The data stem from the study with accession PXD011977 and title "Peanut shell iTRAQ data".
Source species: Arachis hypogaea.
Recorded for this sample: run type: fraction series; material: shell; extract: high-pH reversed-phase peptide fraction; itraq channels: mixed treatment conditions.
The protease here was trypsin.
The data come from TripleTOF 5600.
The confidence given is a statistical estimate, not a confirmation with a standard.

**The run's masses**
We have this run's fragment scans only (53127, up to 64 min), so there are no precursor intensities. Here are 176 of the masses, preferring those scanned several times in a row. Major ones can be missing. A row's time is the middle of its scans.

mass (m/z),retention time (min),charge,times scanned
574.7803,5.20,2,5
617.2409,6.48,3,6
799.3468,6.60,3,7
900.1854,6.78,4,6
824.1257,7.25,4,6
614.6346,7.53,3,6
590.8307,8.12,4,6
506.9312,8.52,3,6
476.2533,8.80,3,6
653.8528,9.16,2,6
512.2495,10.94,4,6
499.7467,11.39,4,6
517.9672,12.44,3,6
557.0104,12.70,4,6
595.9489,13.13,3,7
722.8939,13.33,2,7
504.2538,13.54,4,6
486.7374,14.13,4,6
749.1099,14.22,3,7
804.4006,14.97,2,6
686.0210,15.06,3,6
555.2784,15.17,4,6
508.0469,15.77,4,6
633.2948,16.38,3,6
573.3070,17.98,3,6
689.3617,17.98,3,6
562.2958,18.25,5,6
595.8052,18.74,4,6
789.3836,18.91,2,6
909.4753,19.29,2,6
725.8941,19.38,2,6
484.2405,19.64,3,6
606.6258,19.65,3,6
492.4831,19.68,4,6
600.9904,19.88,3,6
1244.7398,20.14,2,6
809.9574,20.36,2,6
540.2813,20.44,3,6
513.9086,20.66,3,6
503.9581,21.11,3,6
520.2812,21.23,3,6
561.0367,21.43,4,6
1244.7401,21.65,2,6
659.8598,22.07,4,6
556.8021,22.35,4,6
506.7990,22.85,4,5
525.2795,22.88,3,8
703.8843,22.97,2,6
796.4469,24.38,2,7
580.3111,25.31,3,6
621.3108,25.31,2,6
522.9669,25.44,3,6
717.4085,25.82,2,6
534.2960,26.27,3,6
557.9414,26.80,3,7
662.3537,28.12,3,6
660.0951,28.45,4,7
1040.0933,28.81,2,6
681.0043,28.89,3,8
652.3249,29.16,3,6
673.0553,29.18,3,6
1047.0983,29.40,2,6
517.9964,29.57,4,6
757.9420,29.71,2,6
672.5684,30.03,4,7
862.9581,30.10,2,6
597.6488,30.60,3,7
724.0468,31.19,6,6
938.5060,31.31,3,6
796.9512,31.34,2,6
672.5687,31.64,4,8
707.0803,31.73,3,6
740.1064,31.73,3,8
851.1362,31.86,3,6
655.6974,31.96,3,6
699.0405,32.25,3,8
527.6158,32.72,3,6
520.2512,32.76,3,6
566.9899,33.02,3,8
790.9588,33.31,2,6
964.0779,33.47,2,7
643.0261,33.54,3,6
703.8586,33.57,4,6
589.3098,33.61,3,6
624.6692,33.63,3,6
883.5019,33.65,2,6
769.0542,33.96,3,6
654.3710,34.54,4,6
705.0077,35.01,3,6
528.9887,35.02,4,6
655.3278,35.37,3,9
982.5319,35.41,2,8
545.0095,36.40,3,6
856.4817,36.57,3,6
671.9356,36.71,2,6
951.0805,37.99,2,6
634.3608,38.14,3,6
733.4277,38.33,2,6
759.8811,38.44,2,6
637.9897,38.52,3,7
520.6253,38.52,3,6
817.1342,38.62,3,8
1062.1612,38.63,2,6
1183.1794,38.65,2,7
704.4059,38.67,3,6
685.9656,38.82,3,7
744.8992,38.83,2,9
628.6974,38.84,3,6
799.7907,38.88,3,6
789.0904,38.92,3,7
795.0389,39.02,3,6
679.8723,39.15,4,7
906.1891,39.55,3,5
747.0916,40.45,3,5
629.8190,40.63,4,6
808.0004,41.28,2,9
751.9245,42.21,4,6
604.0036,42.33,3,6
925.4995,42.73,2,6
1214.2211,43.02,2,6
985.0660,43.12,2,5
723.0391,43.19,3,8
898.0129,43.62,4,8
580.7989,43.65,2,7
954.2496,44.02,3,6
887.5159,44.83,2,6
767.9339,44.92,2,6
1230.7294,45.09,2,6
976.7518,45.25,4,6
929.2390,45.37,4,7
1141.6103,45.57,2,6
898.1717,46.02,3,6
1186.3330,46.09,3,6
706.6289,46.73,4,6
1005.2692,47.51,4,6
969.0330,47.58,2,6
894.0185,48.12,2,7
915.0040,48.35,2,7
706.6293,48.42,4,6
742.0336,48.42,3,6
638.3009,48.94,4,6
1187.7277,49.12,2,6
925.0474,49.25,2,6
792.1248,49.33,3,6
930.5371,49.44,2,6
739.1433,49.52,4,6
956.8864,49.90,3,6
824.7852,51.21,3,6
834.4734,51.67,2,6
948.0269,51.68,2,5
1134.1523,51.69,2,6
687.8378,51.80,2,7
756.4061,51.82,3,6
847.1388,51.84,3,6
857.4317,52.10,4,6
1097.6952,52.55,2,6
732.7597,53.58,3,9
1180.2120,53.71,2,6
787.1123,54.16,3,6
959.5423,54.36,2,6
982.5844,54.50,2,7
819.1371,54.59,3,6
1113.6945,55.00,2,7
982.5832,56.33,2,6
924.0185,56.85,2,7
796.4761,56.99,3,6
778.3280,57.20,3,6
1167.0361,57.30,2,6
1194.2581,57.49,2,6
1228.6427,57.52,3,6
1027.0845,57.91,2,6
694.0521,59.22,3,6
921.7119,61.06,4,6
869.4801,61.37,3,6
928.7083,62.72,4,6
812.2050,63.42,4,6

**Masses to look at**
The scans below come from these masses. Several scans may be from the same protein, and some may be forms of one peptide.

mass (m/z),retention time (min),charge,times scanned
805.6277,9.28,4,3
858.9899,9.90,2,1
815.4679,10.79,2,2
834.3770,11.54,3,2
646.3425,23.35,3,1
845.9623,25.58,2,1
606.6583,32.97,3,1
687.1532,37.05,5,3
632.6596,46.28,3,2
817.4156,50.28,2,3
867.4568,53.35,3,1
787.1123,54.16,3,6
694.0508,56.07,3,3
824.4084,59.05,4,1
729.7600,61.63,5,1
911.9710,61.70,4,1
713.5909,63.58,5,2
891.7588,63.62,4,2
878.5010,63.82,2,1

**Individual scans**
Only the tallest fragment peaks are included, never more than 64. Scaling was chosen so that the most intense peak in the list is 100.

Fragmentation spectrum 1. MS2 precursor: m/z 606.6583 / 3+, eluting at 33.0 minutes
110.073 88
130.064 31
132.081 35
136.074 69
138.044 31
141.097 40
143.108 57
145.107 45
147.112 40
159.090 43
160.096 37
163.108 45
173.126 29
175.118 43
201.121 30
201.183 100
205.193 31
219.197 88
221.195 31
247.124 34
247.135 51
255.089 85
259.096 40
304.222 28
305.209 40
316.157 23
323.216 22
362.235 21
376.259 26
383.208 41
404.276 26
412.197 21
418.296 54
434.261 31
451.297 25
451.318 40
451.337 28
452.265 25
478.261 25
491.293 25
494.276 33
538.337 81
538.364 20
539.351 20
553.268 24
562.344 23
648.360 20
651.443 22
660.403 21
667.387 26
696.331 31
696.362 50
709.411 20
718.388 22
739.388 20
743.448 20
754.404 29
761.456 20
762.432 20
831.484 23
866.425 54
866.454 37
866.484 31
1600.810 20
Candidate peptides: no reliable match

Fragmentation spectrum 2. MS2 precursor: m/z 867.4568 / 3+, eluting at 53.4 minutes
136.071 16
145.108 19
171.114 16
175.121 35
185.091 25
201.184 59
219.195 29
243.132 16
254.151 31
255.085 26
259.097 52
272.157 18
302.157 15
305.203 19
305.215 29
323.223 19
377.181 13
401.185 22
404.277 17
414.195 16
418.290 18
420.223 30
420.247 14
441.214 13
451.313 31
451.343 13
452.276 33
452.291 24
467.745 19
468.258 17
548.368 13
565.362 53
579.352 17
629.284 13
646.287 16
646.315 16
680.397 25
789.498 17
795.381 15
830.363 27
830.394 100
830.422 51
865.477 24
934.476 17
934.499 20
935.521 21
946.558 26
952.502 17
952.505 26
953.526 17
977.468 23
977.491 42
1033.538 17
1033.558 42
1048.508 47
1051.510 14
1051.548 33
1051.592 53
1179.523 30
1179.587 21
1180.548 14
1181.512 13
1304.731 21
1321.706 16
Candidate peptides:
  [+304.2054]-FLN[+0.9840]GQSVVATVMAFPSPETSGR (prob. 98%)
Source protein: rRNA biogenesis protein RRP5 (Ahy_A02g004987, A0A445E5L4)
Ion assignments: 175.121 y1 | 420.223 y4 | 646.315 y6 | 830.394 y8 | 977.468 y9 | 1048.508 y10 | 1179.523 y11 | 452.276 b1 | 565.362 b2 | 680.397 b3 | 865.477 b5 | 952.505 b6 | 1051.592 b7 | 629.284 y6-NH3 | 934.499 b6-H2O | 1033.558 b7-H2O | 1304.731 b10-H2O | 305.215 cleaved tag

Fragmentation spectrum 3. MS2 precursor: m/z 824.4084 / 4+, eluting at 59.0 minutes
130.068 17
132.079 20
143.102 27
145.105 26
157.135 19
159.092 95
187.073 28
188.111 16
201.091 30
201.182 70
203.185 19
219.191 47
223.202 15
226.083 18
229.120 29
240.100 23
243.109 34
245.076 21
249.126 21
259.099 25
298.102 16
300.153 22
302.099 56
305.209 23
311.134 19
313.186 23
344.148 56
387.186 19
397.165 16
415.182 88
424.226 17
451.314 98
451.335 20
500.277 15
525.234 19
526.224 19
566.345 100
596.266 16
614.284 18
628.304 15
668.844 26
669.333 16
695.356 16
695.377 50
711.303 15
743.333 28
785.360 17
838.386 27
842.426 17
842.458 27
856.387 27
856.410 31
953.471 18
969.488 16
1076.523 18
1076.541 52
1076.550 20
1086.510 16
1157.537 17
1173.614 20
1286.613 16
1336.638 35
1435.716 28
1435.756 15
Candidate peptides:
  IDDAIEQAIQWLDANQLAEADEFEDK[+304.2054] (prob. 90%)
Source protein: a variant or close relative of Heat shock cognate 70 kDa protein (Ahy_B03g068396, A0A445A9Y6)
Ion assignments: 451.314 y1 | 566.345 y2 | 695.377 y3 | 842.458 y4 | 1086.510 y6 | 1286.613 y8 | 229.120 b2 | 344.148 b3 | 415.182 b4 | 785.360 b7 | 856.410 b8 | 969.488 b9 | 953.471 y5-H2O | 397.165 b4-H2O | 838.386 b8-H2O | 387.186 a4 | 300.153 internal-DAI | 302.099 internal-DDA | 313.186 internal-QAI | 159.092 imm W

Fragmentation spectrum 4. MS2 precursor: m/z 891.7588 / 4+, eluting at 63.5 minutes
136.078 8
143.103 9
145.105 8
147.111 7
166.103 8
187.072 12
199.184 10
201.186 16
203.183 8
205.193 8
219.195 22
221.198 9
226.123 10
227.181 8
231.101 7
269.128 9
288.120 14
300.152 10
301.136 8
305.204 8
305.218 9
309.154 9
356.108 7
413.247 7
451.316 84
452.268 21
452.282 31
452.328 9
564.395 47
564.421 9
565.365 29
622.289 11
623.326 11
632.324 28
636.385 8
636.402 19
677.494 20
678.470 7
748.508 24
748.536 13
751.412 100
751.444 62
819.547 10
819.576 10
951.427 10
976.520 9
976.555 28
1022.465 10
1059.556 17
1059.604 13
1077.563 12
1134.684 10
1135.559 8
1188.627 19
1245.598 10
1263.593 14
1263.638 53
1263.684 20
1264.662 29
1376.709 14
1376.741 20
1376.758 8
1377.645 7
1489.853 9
Candidate peptides:
  [+304.2054]-FIADPQTEGIILIGEIGGTAEEDAAALIK[+304.2054] (prob. 90%)
Source protein: Succinate--CoA ligase [ADP-forming] subunit alpha, mitochondrial (Ahy_B05g074385, A0A444YYS4)
Ion assignments: 451.316 y1 | 564.395 y2 | 677.494 y3 | 748.536 y4 | 819.547 y5 | 1134.684 y8 | 452.282 b1 | 565.365 b2 | 636.402 b3 | 976.555 b6 | 1263.638 b9 | 1376.741 b10 | 1188.627 b8-H2O | 288.120 internal-TEG

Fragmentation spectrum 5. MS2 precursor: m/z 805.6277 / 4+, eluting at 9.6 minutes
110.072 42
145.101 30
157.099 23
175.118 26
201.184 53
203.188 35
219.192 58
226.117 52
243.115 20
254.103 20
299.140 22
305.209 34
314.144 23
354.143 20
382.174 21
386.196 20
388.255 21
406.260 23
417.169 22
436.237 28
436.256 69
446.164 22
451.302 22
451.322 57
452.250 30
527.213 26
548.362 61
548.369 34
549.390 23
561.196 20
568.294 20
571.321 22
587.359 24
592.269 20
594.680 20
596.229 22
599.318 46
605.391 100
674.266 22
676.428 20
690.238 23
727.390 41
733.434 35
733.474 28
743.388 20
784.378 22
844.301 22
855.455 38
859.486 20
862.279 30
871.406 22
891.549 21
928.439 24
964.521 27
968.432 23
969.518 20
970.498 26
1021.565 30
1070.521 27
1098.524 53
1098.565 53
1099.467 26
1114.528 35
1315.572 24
Candidate peptides:
  [+304.2054]-MYQGAGGEPGGSM[+15.9949]DEDGPAAGSGSGAGPK[+304.2054] (prob. 85%)
Source protein: Heat shock cognate 70 kDa protein (Ahy_B03g068396, A0A445A9Y6)
Ion assignments: 451.322 y1 | 548.369 y2 | 605.391 y3 | 676.428 y4 | 964.521 y8 | 1021.565 y9 | 436.256 b1 | 599.318 b2 | 1098.524 b8 | 859.486 y7-H2O | 571.321 a2 | 1070.521 a8 | 314.144 internal-QGAG | 561.196 internal-PGGSM[+15.9949]D

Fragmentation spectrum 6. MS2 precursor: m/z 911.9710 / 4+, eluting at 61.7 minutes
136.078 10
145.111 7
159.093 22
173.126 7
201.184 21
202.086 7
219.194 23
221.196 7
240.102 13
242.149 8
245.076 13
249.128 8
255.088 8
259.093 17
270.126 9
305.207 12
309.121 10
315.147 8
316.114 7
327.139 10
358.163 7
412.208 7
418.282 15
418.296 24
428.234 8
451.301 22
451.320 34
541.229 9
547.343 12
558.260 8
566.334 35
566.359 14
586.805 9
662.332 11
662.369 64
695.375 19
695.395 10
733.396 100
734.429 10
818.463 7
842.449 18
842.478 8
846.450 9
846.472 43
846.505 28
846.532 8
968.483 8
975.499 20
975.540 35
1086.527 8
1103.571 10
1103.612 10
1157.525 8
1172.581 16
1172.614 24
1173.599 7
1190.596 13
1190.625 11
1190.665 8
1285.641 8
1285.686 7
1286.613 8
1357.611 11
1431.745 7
Candidate peptides:
  [+304.2054]-IEDAIEQSIQWLDSNQLAEADEFEDK[+304.2054] (prob. 99%)
Source protein: a variant or close relative of Heat shock cognate 70 kDa protein (Ahy_B03g068396, A0A445A9Y6)
Ion assignments: 451.320 y1 | 566.334 y2 | 695.395 y3 | 842.449 y4 | 1086.527 y6 | 1286.613 y8 | 418.296 b1 | 547.343 b2 | 662.369 b3 | 733.396 b4 | 846.472 b5 | 975.540 b6 | 1103.571 b7 | 1190.625 b8 | 1431.745 b10 | 1172.614 b8-H2O | 1173.599 b8-NH3 | 1285.686 b9-H2O | 242.149 internal-IQ | 245.076 internal-ED | 315.147 internal-QW | 316.114 internal-EDA | 159.093 imm W

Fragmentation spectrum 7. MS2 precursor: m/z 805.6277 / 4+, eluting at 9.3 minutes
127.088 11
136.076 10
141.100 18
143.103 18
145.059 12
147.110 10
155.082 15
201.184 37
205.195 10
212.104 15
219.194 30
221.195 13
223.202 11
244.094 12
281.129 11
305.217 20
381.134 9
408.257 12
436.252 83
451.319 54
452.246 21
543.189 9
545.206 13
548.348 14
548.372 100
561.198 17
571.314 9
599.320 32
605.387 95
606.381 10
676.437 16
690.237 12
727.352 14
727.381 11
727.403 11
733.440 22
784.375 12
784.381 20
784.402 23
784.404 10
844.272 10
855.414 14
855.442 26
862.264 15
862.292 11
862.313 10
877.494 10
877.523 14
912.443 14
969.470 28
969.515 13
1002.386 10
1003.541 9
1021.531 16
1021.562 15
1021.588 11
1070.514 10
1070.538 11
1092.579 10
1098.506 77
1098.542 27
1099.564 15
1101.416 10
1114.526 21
Same precursor as scan 5 and at about the same time. The peaks in common include that scan's b1, b2, b8, y1, y2, y3, y4 and y9.
Candidate peptides:
  [+304.2054]-MYQGAGGEPGGSM[+15.9949]DEDGPAAGSGSGAGPK[+304.2054] (prob. 95%)
Source protein: Heat shock cognate 70 kDa protein (Ahy_B03g068396, A0A445A9Y6)
Ion assignments: 451.319 y1 | 548.372 y2 | 605.387 y3 | 676.437 y4 | 733.440 y5 | 877.494 y7 | 1021.562 y9 | 1092.579 y10 | 436.252 b1 | 599.320 b2 | 727.381 b3 | 784.402 b4 | 855.442 b5 | 912.443 b6 | 969.470 b7 | 1098.506 b8 | 1003.541 y9-H2O | 408.257 a1 | 571.314 a2 | 127.088 internal-PG-CO | 145.059 internal-GS | 155.082 internal-PG | 212.104 internal-PGG | 244.094 internal-GGE | 561.198 internal-PGGSM[+15.9949]D | 136.076 imm Y

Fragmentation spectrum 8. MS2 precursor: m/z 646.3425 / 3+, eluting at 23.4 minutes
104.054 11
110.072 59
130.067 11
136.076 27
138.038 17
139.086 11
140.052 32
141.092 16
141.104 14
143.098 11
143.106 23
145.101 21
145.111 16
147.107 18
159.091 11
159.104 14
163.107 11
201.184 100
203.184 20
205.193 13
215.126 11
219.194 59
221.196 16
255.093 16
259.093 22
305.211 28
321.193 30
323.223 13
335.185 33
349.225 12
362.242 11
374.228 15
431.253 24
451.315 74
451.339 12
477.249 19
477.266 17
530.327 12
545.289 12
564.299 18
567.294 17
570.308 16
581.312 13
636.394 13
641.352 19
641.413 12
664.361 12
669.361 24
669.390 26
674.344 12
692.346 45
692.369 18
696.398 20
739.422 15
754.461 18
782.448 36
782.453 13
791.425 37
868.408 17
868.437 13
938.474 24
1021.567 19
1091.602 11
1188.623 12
Candidate peptides:
  [+304.2054]-GDSQVFLFSNSK[+304.2054] (prob. 98%)
Source protein: Large ribosomal subunit protein eL24 (Ahy_A06g028332, A0A445CQX6)
Ion assignments: 451.315 y1 | 739.422 y4 | 477.266 b2 | 564.299 b3 | 692.346 b4 | 791.425 b5 | 938.474 b6 | 674.344 b4-H2O | 305.211 cleaved tag

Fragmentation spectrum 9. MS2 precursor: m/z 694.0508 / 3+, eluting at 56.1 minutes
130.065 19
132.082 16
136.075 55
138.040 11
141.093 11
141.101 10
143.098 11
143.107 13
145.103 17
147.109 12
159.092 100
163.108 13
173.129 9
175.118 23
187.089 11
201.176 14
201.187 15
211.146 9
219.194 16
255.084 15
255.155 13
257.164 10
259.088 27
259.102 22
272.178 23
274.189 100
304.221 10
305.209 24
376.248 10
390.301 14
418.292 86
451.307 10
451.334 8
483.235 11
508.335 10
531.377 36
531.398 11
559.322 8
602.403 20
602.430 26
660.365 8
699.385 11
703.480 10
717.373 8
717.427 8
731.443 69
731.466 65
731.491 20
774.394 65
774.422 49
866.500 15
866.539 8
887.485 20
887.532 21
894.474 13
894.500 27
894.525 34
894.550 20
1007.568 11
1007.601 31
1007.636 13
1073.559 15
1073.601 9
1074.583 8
Candidate peptides:
  [+304.2054]-IIAEYIWIGGTGIDVR (prob. 99%)
Source protein: Glutamine synthetase (Ahy_A04g021317, A0A445DJX1)
Ion assignments: 175.118 y1 | 274.189 y2 | 559.322 y5 | 660.365 y6 | 774.422 y8 | 887.485 y9 | 1073.559 y10 | 418.292 b1 | 531.377 b2 | 602.430 b3 | 731.466 b4 | 894.525 b5 | 1007.601 b6 | 257.164 y2-NH3 | 699.385 y7-H2O | 390.301 a1 | 136.075 imm Y | 159.092 imm W | 305.209 cleaved tag

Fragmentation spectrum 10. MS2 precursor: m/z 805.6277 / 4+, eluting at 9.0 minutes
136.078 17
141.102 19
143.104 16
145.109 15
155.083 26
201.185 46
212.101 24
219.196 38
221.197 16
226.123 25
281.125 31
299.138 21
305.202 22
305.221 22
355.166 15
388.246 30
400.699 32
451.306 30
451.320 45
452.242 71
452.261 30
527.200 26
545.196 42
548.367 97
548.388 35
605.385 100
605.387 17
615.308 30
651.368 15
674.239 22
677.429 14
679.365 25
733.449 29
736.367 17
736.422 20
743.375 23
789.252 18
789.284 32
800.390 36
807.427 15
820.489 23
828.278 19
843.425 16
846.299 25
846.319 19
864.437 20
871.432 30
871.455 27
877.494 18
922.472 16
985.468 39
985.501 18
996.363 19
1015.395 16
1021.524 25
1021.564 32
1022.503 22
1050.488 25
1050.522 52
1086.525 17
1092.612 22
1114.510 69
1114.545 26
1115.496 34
The same precursor as scan 5. A modification may sit on another residue here, which would move the fragments between the two sites. Shared peaks include scan 5's y1, y2, y3 and y9.
Candidate peptides:
  [+304.2054]-M[+15.9949]YQGAGGEPGGSMDEDGPAAGSGSGAGPK[+304.2054] (prob. 99%)
Source protein: Heat shock cognate 70 kDa protein (Ahy_B03g068396, A0A445A9Y6)
Ion assignments: 451.320 y1 | 548.367 y2 | 605.387 y3 | 733.449 y5 | 820.489 y6 | 877.494 y7 | 1021.564 y9 | 1092.612 y10 | 452.242 b1 | 615.308 b2 | 743.375 b3 | 800.390 b4 | 871.432 b5 | 985.468 b7 | 1114.510 b8 | 679.365 b3-CH4SO | 807.427 b5-CH4SO | 212.101 internal-PGG | 136.078 imm Y

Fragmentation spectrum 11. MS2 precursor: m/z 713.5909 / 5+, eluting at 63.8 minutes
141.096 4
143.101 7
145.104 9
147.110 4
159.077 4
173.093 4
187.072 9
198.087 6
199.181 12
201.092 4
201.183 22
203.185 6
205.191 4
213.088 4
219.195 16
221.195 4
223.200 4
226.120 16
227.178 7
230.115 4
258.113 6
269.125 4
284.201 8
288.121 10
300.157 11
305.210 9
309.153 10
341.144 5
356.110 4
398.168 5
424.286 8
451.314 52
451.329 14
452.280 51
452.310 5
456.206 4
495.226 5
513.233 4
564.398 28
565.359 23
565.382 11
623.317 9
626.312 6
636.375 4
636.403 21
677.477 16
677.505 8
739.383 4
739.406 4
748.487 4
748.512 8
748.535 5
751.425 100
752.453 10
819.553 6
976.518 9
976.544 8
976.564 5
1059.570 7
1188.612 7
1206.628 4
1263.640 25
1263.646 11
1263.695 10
The same neutral mass as scan 4, at another charge and at about the same time. The peaks in common include scan 4's b1, b2, b3, b6, b9, y1, y2 and y5.
Candidate peptides:
  [+304.2054]-FIADPQTEGIILIGEIGGTAEEDAAALIK[+304.2054] (prob. 90%)
Source protein: Succinate--CoA ligase [ADP-forming] subunit alpha, mitochondrial (Ahy_B05g074385, A0A444YYS4)
Ion assignments: 451.314 y1 | 564.398 y2 | 677.477 y3 | 748.512 y4 | 819.553 y5 | 1263.695 y9 | 452.280 b1 | 565.359 b2 | 636.403 b3 | 751.425 b4 | 976.544 b6 | 1206.628 b8 | 1263.646 b9 | 1059.570 b7-H2O | 1188.612 b8-H2O | 424.286 a1 | 159.077 internal-GT | 187.072 internal-AD | 341.144 internal-DPQ | 456.206 internal-PQTE | 626.312 internal-PQTEGI | 305.210 cleaved tag

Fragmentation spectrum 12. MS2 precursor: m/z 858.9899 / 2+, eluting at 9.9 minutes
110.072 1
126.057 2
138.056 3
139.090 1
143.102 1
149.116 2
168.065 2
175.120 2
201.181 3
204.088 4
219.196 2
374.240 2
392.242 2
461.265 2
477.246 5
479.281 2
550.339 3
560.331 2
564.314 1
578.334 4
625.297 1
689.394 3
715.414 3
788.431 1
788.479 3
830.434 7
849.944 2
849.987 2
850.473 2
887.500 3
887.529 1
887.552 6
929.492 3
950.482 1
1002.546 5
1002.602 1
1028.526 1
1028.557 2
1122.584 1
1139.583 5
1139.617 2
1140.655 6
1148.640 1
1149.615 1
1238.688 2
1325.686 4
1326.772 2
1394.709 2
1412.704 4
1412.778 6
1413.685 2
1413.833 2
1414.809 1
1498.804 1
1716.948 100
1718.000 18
Candidate peptides:
  [+304.2054]-SSVHDVVLVGGSTR (prob. 99%)
Source protein: Heat shock cognate 70 kDa protein (Ahy_B03g068396, A0A445A9Y6)
Ion assignments: 175.120 y1 | 477.246 y5 | 689.394 y7 | 887.529 y9 | 1002.546 y10 | 1139.617 y11 | 1238.688 y12 | 392.242 b1 | 479.281 b2 | 578.334 b3 | 715.414 b4 | 830.434 b5 | 929.492 b6 | 1028.557 b7 | 1122.584 y11-NH3 | 461.265 b2-H2O | 560.331 b3-H2O | 849.987 prec-H2O++ | 850.473 prec-NH3++ | 1716.948 prec | 110.072 imm H

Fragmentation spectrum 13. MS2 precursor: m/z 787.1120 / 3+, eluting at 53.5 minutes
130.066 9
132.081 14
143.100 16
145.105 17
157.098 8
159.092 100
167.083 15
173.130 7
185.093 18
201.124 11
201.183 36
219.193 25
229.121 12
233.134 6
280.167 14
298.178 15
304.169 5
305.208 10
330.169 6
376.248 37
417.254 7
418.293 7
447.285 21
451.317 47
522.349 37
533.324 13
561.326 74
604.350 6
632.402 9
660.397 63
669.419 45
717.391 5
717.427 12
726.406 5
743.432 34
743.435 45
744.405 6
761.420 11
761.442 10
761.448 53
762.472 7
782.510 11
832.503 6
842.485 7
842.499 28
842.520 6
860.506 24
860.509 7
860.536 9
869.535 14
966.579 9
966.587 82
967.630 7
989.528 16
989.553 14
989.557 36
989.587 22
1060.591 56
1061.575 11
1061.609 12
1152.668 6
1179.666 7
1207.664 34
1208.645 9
Candidate peptides:
  [+304.2054]-AANVTVEAFWPSLFAK[+304.2054] (prob. 99%)
Source protein: 60S acidic ribosomal protein (Ahy_A10g048965, A0A445B6A4)
Ion assignments: 451.317 y1 | 522.349 y2 | 669.419 y3 | 782.510 y4 | 869.535 y5 | 966.587 y6 | 1152.668 y7 | 376.248 b1 | 447.285 b2 | 561.326 b3 | 660.397 b4 | 761.448 b5 | 860.509 b6 | 989.557 b7 | 1060.591 b8 | 1207.664 b9 | 743.435 b5-H2O | 842.499 b6-H2O | 632.402 a4 | 1179.666 a9 | 157.098 internal-PS-CO | 167.083 internal-PS-H2O | 185.093 internal-PS | 201.124 internal-VT | 159.092 imm W

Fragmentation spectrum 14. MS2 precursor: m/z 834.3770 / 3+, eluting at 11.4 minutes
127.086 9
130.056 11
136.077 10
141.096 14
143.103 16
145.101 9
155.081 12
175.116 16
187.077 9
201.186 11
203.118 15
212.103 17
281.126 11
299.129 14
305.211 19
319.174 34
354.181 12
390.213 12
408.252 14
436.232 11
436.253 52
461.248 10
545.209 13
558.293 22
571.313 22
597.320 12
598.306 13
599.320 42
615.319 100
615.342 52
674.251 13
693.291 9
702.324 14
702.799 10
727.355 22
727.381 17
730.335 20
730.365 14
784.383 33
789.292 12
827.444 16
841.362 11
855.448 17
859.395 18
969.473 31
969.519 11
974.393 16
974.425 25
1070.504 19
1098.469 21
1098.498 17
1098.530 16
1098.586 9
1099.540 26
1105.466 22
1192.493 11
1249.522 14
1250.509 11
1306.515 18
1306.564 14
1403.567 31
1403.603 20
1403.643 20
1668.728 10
Candidate peptides:
  [+304.2054]-MYQGAGGEPGGSMDEDGPAAGSR (prob. 99%)
Source protein: a variant or close relative of Heat shock cognate 70 kDa protein (Ahy_B03g068396, A0A445A9Y6)
Ion assignments: 175.116 y1 | 319.174 y3 | 390.213 y4 | 461.248 y5 | 558.293 y6 | 615.319 y7 | 730.335 y8 | 859.395 y9 | 974.425 y10 | 1105.466 y11 | 1192.493 y12 | 1249.522 y13 | 1306.515 y14 | 1403.603 y15 | 436.253 b1 | 599.320 b2 | 727.381 b3 | 784.383 b4 | 855.448 b5 | 969.473 b7 | 1098.530 b8 | 597.320 y7-H2O | 598.306 y7-NH3 | 693.291 y15-H2O++ | 408.252 a1 | 571.313 a2 | 827.444 a5 | 127.086 internal-PG-CO | 155.081 internal-PG | 212.103 internal-PGG | 545.209 internal-PGGSMD | 136.077 imm Y

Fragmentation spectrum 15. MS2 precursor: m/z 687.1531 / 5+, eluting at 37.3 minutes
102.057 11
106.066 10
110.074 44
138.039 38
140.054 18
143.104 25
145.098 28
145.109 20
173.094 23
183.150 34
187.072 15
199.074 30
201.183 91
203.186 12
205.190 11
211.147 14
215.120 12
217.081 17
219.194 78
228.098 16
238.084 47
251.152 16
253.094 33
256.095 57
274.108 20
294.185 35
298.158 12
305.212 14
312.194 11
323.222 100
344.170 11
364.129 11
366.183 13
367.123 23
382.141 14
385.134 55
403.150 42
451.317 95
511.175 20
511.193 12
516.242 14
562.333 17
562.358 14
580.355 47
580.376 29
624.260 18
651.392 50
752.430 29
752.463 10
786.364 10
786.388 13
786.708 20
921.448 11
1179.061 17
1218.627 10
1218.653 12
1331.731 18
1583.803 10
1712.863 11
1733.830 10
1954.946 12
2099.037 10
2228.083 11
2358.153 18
Candidate peptides:
  [+304.2054]-M[+15.9949]GSSELGCTYASLILHDEEIPITAEK[+304.2054] (prob. 80%)
Source protein: 60S acidic ribosomal protein (Ahy_A10g048965, A0A445B6A4), if the peptide is right
Ion assignments: 451.317 y1 | 580.355 y2 | 651.392 y3 | 1733.830 b14 | 2099.037 b17 | 2228.083 b18 | 1179.061 b19++ | 562.358 y2-H2O | 110.074 imm H | 305.212 cleaved tag

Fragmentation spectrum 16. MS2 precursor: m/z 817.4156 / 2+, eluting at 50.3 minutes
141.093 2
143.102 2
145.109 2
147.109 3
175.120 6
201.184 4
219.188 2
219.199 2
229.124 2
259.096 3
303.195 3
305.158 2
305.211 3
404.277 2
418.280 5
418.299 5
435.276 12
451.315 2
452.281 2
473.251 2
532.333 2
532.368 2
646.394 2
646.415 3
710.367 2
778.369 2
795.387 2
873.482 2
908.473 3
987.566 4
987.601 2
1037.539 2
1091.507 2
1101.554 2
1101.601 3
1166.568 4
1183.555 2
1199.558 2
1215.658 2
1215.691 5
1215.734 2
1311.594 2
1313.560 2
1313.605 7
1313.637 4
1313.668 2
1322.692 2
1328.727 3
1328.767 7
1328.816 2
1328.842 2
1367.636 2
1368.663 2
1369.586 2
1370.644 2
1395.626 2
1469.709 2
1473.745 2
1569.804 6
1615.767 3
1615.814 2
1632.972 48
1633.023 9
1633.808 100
Candidate peptides:
  [+304.2054]-FEELNM[+15.9949]DLFR (prob. 90%)
Source protein: Heat shock cognate 70 kDa protein (Ahy_B03g068396, A0A445A9Y6)
Ion assignments: 175.120 y1 | 435.276 y3 | 452.281 b1 | 710.367 b3 | 1199.558 b7 | 305.158 y2-NH3 | 305.211 cleaved tag

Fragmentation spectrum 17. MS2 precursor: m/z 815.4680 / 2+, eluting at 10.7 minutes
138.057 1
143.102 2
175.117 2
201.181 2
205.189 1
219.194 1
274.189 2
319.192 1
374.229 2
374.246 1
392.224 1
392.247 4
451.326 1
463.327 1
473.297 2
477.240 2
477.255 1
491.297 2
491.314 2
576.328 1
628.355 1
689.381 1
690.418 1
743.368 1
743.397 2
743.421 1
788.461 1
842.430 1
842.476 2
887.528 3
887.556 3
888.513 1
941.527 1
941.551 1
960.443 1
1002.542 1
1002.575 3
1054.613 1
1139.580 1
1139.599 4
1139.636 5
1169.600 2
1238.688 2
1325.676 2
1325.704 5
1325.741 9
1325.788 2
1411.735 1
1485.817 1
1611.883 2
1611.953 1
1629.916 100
Relative to scan 12, the neutral mass is about 87.04 Da lighter. Recurring here: scan 12's b1, y1, y5, y7, y9, y10, y11 and y12. Shifted by that mass: scan 12's b5 to 743.397 (b4 here), b7 to 941.527 (b6 here).
Candidate peptides:
  [+304.2054]-SVHDVVLVGGSTR (prob. 99%)
Source protein: Heat shock cognate 70 kDa protein (Ahy_B03g068396, A0A445A9Y6)
Ion assignments: 175.117 y1 | 477.240 y5 | 689.381 y7 | 788.461 y8 | 887.528 y9 | 1002.542 y10 | 1139.599 y11 | 1238.688 y12 | 392.247 b1 | 491.314 b2 | 743.397 b4 | 842.476 b5 | 941.527 b6 | 1054.613 b7 | 473.297 b2-H2O | 463.327 a2 | 1629.916 prec

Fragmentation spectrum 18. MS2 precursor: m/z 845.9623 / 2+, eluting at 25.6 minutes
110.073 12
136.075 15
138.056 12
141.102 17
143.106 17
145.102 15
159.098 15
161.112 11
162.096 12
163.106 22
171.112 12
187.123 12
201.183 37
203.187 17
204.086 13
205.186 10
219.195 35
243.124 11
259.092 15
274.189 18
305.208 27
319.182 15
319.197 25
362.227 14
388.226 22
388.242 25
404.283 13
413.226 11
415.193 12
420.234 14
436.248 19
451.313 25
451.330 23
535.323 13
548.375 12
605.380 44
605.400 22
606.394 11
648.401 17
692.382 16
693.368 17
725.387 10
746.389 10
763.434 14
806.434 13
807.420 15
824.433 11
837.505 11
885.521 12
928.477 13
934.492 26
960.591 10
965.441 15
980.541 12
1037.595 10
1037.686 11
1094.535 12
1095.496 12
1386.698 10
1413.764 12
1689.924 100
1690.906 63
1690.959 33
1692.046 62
Candidate peptides:
  [+304.2054]-MVLDQLSPN[+0.9840]NVR (prob. 55%)
  [+304.2054]-MVLDQ[+0.9840]LSPNNVR (prob. 5%)
Source protein: Insulin-degrading enzyme-like 1, peroxisomal (Ahy_B06g080261, A0A444YHM6), if the peptide is right
Ion assignments (best match): 274.189 y2 | 388.226 y3 | 928.477 y8 | 436.248 b1 | 535.323 b2 | 648.401 b3 | 763.434 b4 | 1690.906 prec | 305.208 cleaved tag

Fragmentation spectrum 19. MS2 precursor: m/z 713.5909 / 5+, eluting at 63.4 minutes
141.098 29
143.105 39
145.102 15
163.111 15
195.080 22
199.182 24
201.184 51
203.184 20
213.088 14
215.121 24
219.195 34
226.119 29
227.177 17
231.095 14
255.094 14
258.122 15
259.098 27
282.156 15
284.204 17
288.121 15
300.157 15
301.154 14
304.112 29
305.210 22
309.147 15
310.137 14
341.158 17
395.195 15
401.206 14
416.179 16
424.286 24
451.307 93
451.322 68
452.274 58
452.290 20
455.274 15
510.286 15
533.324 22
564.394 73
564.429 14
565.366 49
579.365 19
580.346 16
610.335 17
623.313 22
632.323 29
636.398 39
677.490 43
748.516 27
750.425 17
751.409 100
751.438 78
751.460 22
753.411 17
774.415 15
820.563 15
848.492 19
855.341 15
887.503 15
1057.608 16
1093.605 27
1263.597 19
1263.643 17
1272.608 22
Same precursor as scan 11 and at about the same time. Shared peaks include that scan's b2, b3, b4, b9, y1, y2, y3 and y4.
Candidate peptides:
  [+304.2054]-FIADPQTEGIILIGEIGGTAEEDAAALIK[+304.2054] (prob. 90%)
Source protein: Succinate--CoA ligase [ADP-forming] subunit alpha, mitochondrial (Ahy_B05g074385, A0A444YYS4)
Ion assignments: 451.322 y1 | 564.394 y2 | 677.490 y3 | 748.516 y4 | 452.274 b1 | 565.366 b2 | 636.398 b3 | 751.438 b4 | 848.492 b5 | 1263.643 b9 | 424.286 a1 | 288.121 internal-TEG | 300.157 internal-IAD | 416.179 internal-QTEG | 305.210 cleaved tag

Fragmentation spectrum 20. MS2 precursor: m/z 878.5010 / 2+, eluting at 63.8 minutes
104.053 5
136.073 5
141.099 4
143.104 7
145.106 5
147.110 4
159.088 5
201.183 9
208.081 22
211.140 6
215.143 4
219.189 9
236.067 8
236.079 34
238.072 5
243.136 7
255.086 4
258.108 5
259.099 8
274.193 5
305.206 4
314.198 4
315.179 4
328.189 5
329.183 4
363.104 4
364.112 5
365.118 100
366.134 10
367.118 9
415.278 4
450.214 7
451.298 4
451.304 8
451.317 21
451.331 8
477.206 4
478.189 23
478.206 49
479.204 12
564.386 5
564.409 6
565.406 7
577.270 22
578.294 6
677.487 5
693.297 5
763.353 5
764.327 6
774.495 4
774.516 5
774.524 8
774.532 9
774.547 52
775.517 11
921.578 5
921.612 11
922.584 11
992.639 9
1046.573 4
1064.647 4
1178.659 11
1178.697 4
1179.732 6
Candidate peptides:
  [+42.0106]-M[+15.9949]LFARSAFPLIK[+304.2054] (prob. 90%)
Source protein: Uncharacterized protein (Ahy_A06g026159, A0A445CJL0)
Ion assignments: 451.317 y1 | 564.409 y2 | 677.487 y3 | 774.532 y4 | 921.612 y5 | 992.639 y6 | 450.214 b3 | 104.053 imm M

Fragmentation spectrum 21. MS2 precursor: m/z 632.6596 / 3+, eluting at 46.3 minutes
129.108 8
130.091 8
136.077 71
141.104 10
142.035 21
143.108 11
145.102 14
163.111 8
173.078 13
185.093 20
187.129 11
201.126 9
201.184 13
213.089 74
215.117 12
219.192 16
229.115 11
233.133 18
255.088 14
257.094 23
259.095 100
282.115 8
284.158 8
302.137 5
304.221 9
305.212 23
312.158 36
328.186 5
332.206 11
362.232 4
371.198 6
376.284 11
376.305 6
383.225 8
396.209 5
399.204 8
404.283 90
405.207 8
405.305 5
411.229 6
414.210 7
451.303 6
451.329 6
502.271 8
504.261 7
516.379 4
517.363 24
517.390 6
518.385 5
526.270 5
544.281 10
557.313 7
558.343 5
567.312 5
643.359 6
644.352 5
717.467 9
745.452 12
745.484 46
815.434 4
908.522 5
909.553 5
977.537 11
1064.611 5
Candidate peptides: none found

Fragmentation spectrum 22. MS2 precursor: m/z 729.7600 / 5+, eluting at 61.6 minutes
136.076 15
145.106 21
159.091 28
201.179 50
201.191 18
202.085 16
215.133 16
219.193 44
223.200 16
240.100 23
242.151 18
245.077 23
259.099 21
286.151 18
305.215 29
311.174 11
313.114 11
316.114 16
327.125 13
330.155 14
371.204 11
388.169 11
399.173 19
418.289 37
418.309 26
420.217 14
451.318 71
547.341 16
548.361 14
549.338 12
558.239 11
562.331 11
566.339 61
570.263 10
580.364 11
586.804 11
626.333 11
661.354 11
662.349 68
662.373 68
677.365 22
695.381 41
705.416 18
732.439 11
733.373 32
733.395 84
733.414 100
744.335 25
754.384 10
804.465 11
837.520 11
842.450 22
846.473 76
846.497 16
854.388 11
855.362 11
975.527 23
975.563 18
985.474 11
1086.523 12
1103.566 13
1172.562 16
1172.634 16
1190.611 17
The same neutral mass as scan 6, in a different charge state and at about the same time. Recurring here: that scan's b6, b7, b8, y1, y2, y3, y4 and y6.
Candidate peptides:
  [+304.2054]-IEDAIEQSIQWLDSNQLAEADEFEDK[+304.2054] (prob. 90%)
Source protein: a variant or close relative of Heat shock cognate 70 kDa protein (Ahy_B03g068396, A0A445A9Y6)
Ion assignments: 451.318 y1 | 566.339 y2 | 695.381 y3 | 842.450 y4 | 1086.523 y6 | 418.289 b1 | 547.341 b2 | 662.373 b3 | 733.395 b4 | 846.497 b5 | 975.527 b6 | 1103.566 b7 | 1190.611 b8 | 677.365 y3-H2O | 316.114 internal-EDA | 159.091 imm W

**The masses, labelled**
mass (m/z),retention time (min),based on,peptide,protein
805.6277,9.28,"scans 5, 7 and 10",[+304.2054]-M[+15.9949]YQGAGGEPGGSMDEDGPAAGSGSGAGPK[+304.2054],Heat shock cognate 70 kDa protein (A0A445A9Y6)
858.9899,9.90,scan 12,[+304.2054]-SSVHDVVLVGGSTR,Heat shock cognate 70 kDa protein (A0A445A9Y6)
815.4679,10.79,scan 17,[+304.2054]-SVHDVVLVGGSTR,Heat shock cognate 70 kDa protein (A0A445A9Y6)
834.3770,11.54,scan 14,[+304.2054]-MYQGAGGEPGGSMDEDGPAAGSR,a variant or close relative of Heat shock cognate 70 kDa protein (A0A445A9Y6)
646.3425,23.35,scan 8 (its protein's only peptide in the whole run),[+304.2054]-GDSQVFLFSNSK[+304.2054],Large ribosomal subunit protein eL24 (A0A445CQX6) (rests on one peptide)
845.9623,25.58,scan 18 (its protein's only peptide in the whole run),[+304.2054]-MVLDQLSPN[+0.9840]NVR (uncertain),"Insulin-degrading enzyme-like 1, peroxisomal (A0A444YHM6), if the peptide is right (rests on one peptide)"
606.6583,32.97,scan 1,not assigned,-
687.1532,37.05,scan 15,[+304.2054]-M[+15.9949]GSSELGCTYASLILHDEEIPITAEK[+304.2054] (uncertain),"60S acidic ribosomal protein (A0A445B6A4), if the peptide is right"
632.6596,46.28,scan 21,not assigned,-
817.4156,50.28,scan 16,[+304.2054]-FEELNM[+15.9949]DLFR,Heat shock cognate 70 kDa protein (A0A445A9Y6)
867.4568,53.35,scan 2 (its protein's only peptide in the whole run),[+304.2054]-FLN[+0.9840]GQSVVATVMAFPSPETSGR,rRNA biogenesis protein RRP5 (A0A445E5L4) (rests on one peptide)
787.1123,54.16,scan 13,[+304.2054]-AANVTVEAFWPSLFAK[+304.2054],60S acidic ribosomal protein (A0A445B6A4)
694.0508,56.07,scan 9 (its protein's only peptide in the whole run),[+304.2054]-IIAEYIWIGGTGIDVR,Glutamine synthetase (A0A445DJX1) (rests on one peptide)
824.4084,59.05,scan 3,IDDAIEQAIQWLDANQLAEADEFEDK[+304.2054],a variant or close relative of Heat shock cognate 70 kDa protein (A0A445A9Y6)
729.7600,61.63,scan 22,[+304.2054]-IEDAIEQSIQWLDSNQLAEADEFEDK[+304.2054],a variant or close relative of Heat shock cognate 70 kDa protein (A0A445A9Y6)
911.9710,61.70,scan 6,[+304.2054]-IEDAIEQSIQWLDSNQLAEADEFEDK[+304.2054],a variant or close relative of Heat shock cognate 70 kDa protein (A0A445A9Y6)
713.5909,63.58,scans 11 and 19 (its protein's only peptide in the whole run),[+304.2054]-FIADPQTEGIILIGEIGGTAEEDAAALIK[+304.2054],"Succinate--CoA ligase [ADP-forming] subunit alpha, mitochondrial (A0A444YYS4) (rests on one peptide)"
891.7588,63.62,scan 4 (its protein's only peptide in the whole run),[+304.2054]-FIADPQTEGIILIGEIGGTAEEDAAALIK[+304.2054],"Succinate--CoA ligase [ADP-forming] subunit alpha, mitochondrial (A0A444YYS4) (rests on one peptide)"
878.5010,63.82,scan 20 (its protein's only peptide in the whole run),[+42.0106]-M[+15.9949]LFARSAFPLIK[+304.2054],Uncharacterized protein (A0A445CJL0) (rests on one peptide)

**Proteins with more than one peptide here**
- Scans 3, 5, 6, 7, 10, 12, 14, 16, 17 and 22: 7 peptides of Heat shock cognate 70 kDa protein (Ahy_B03g068396, A0A445A9Y6) or of its close relatives.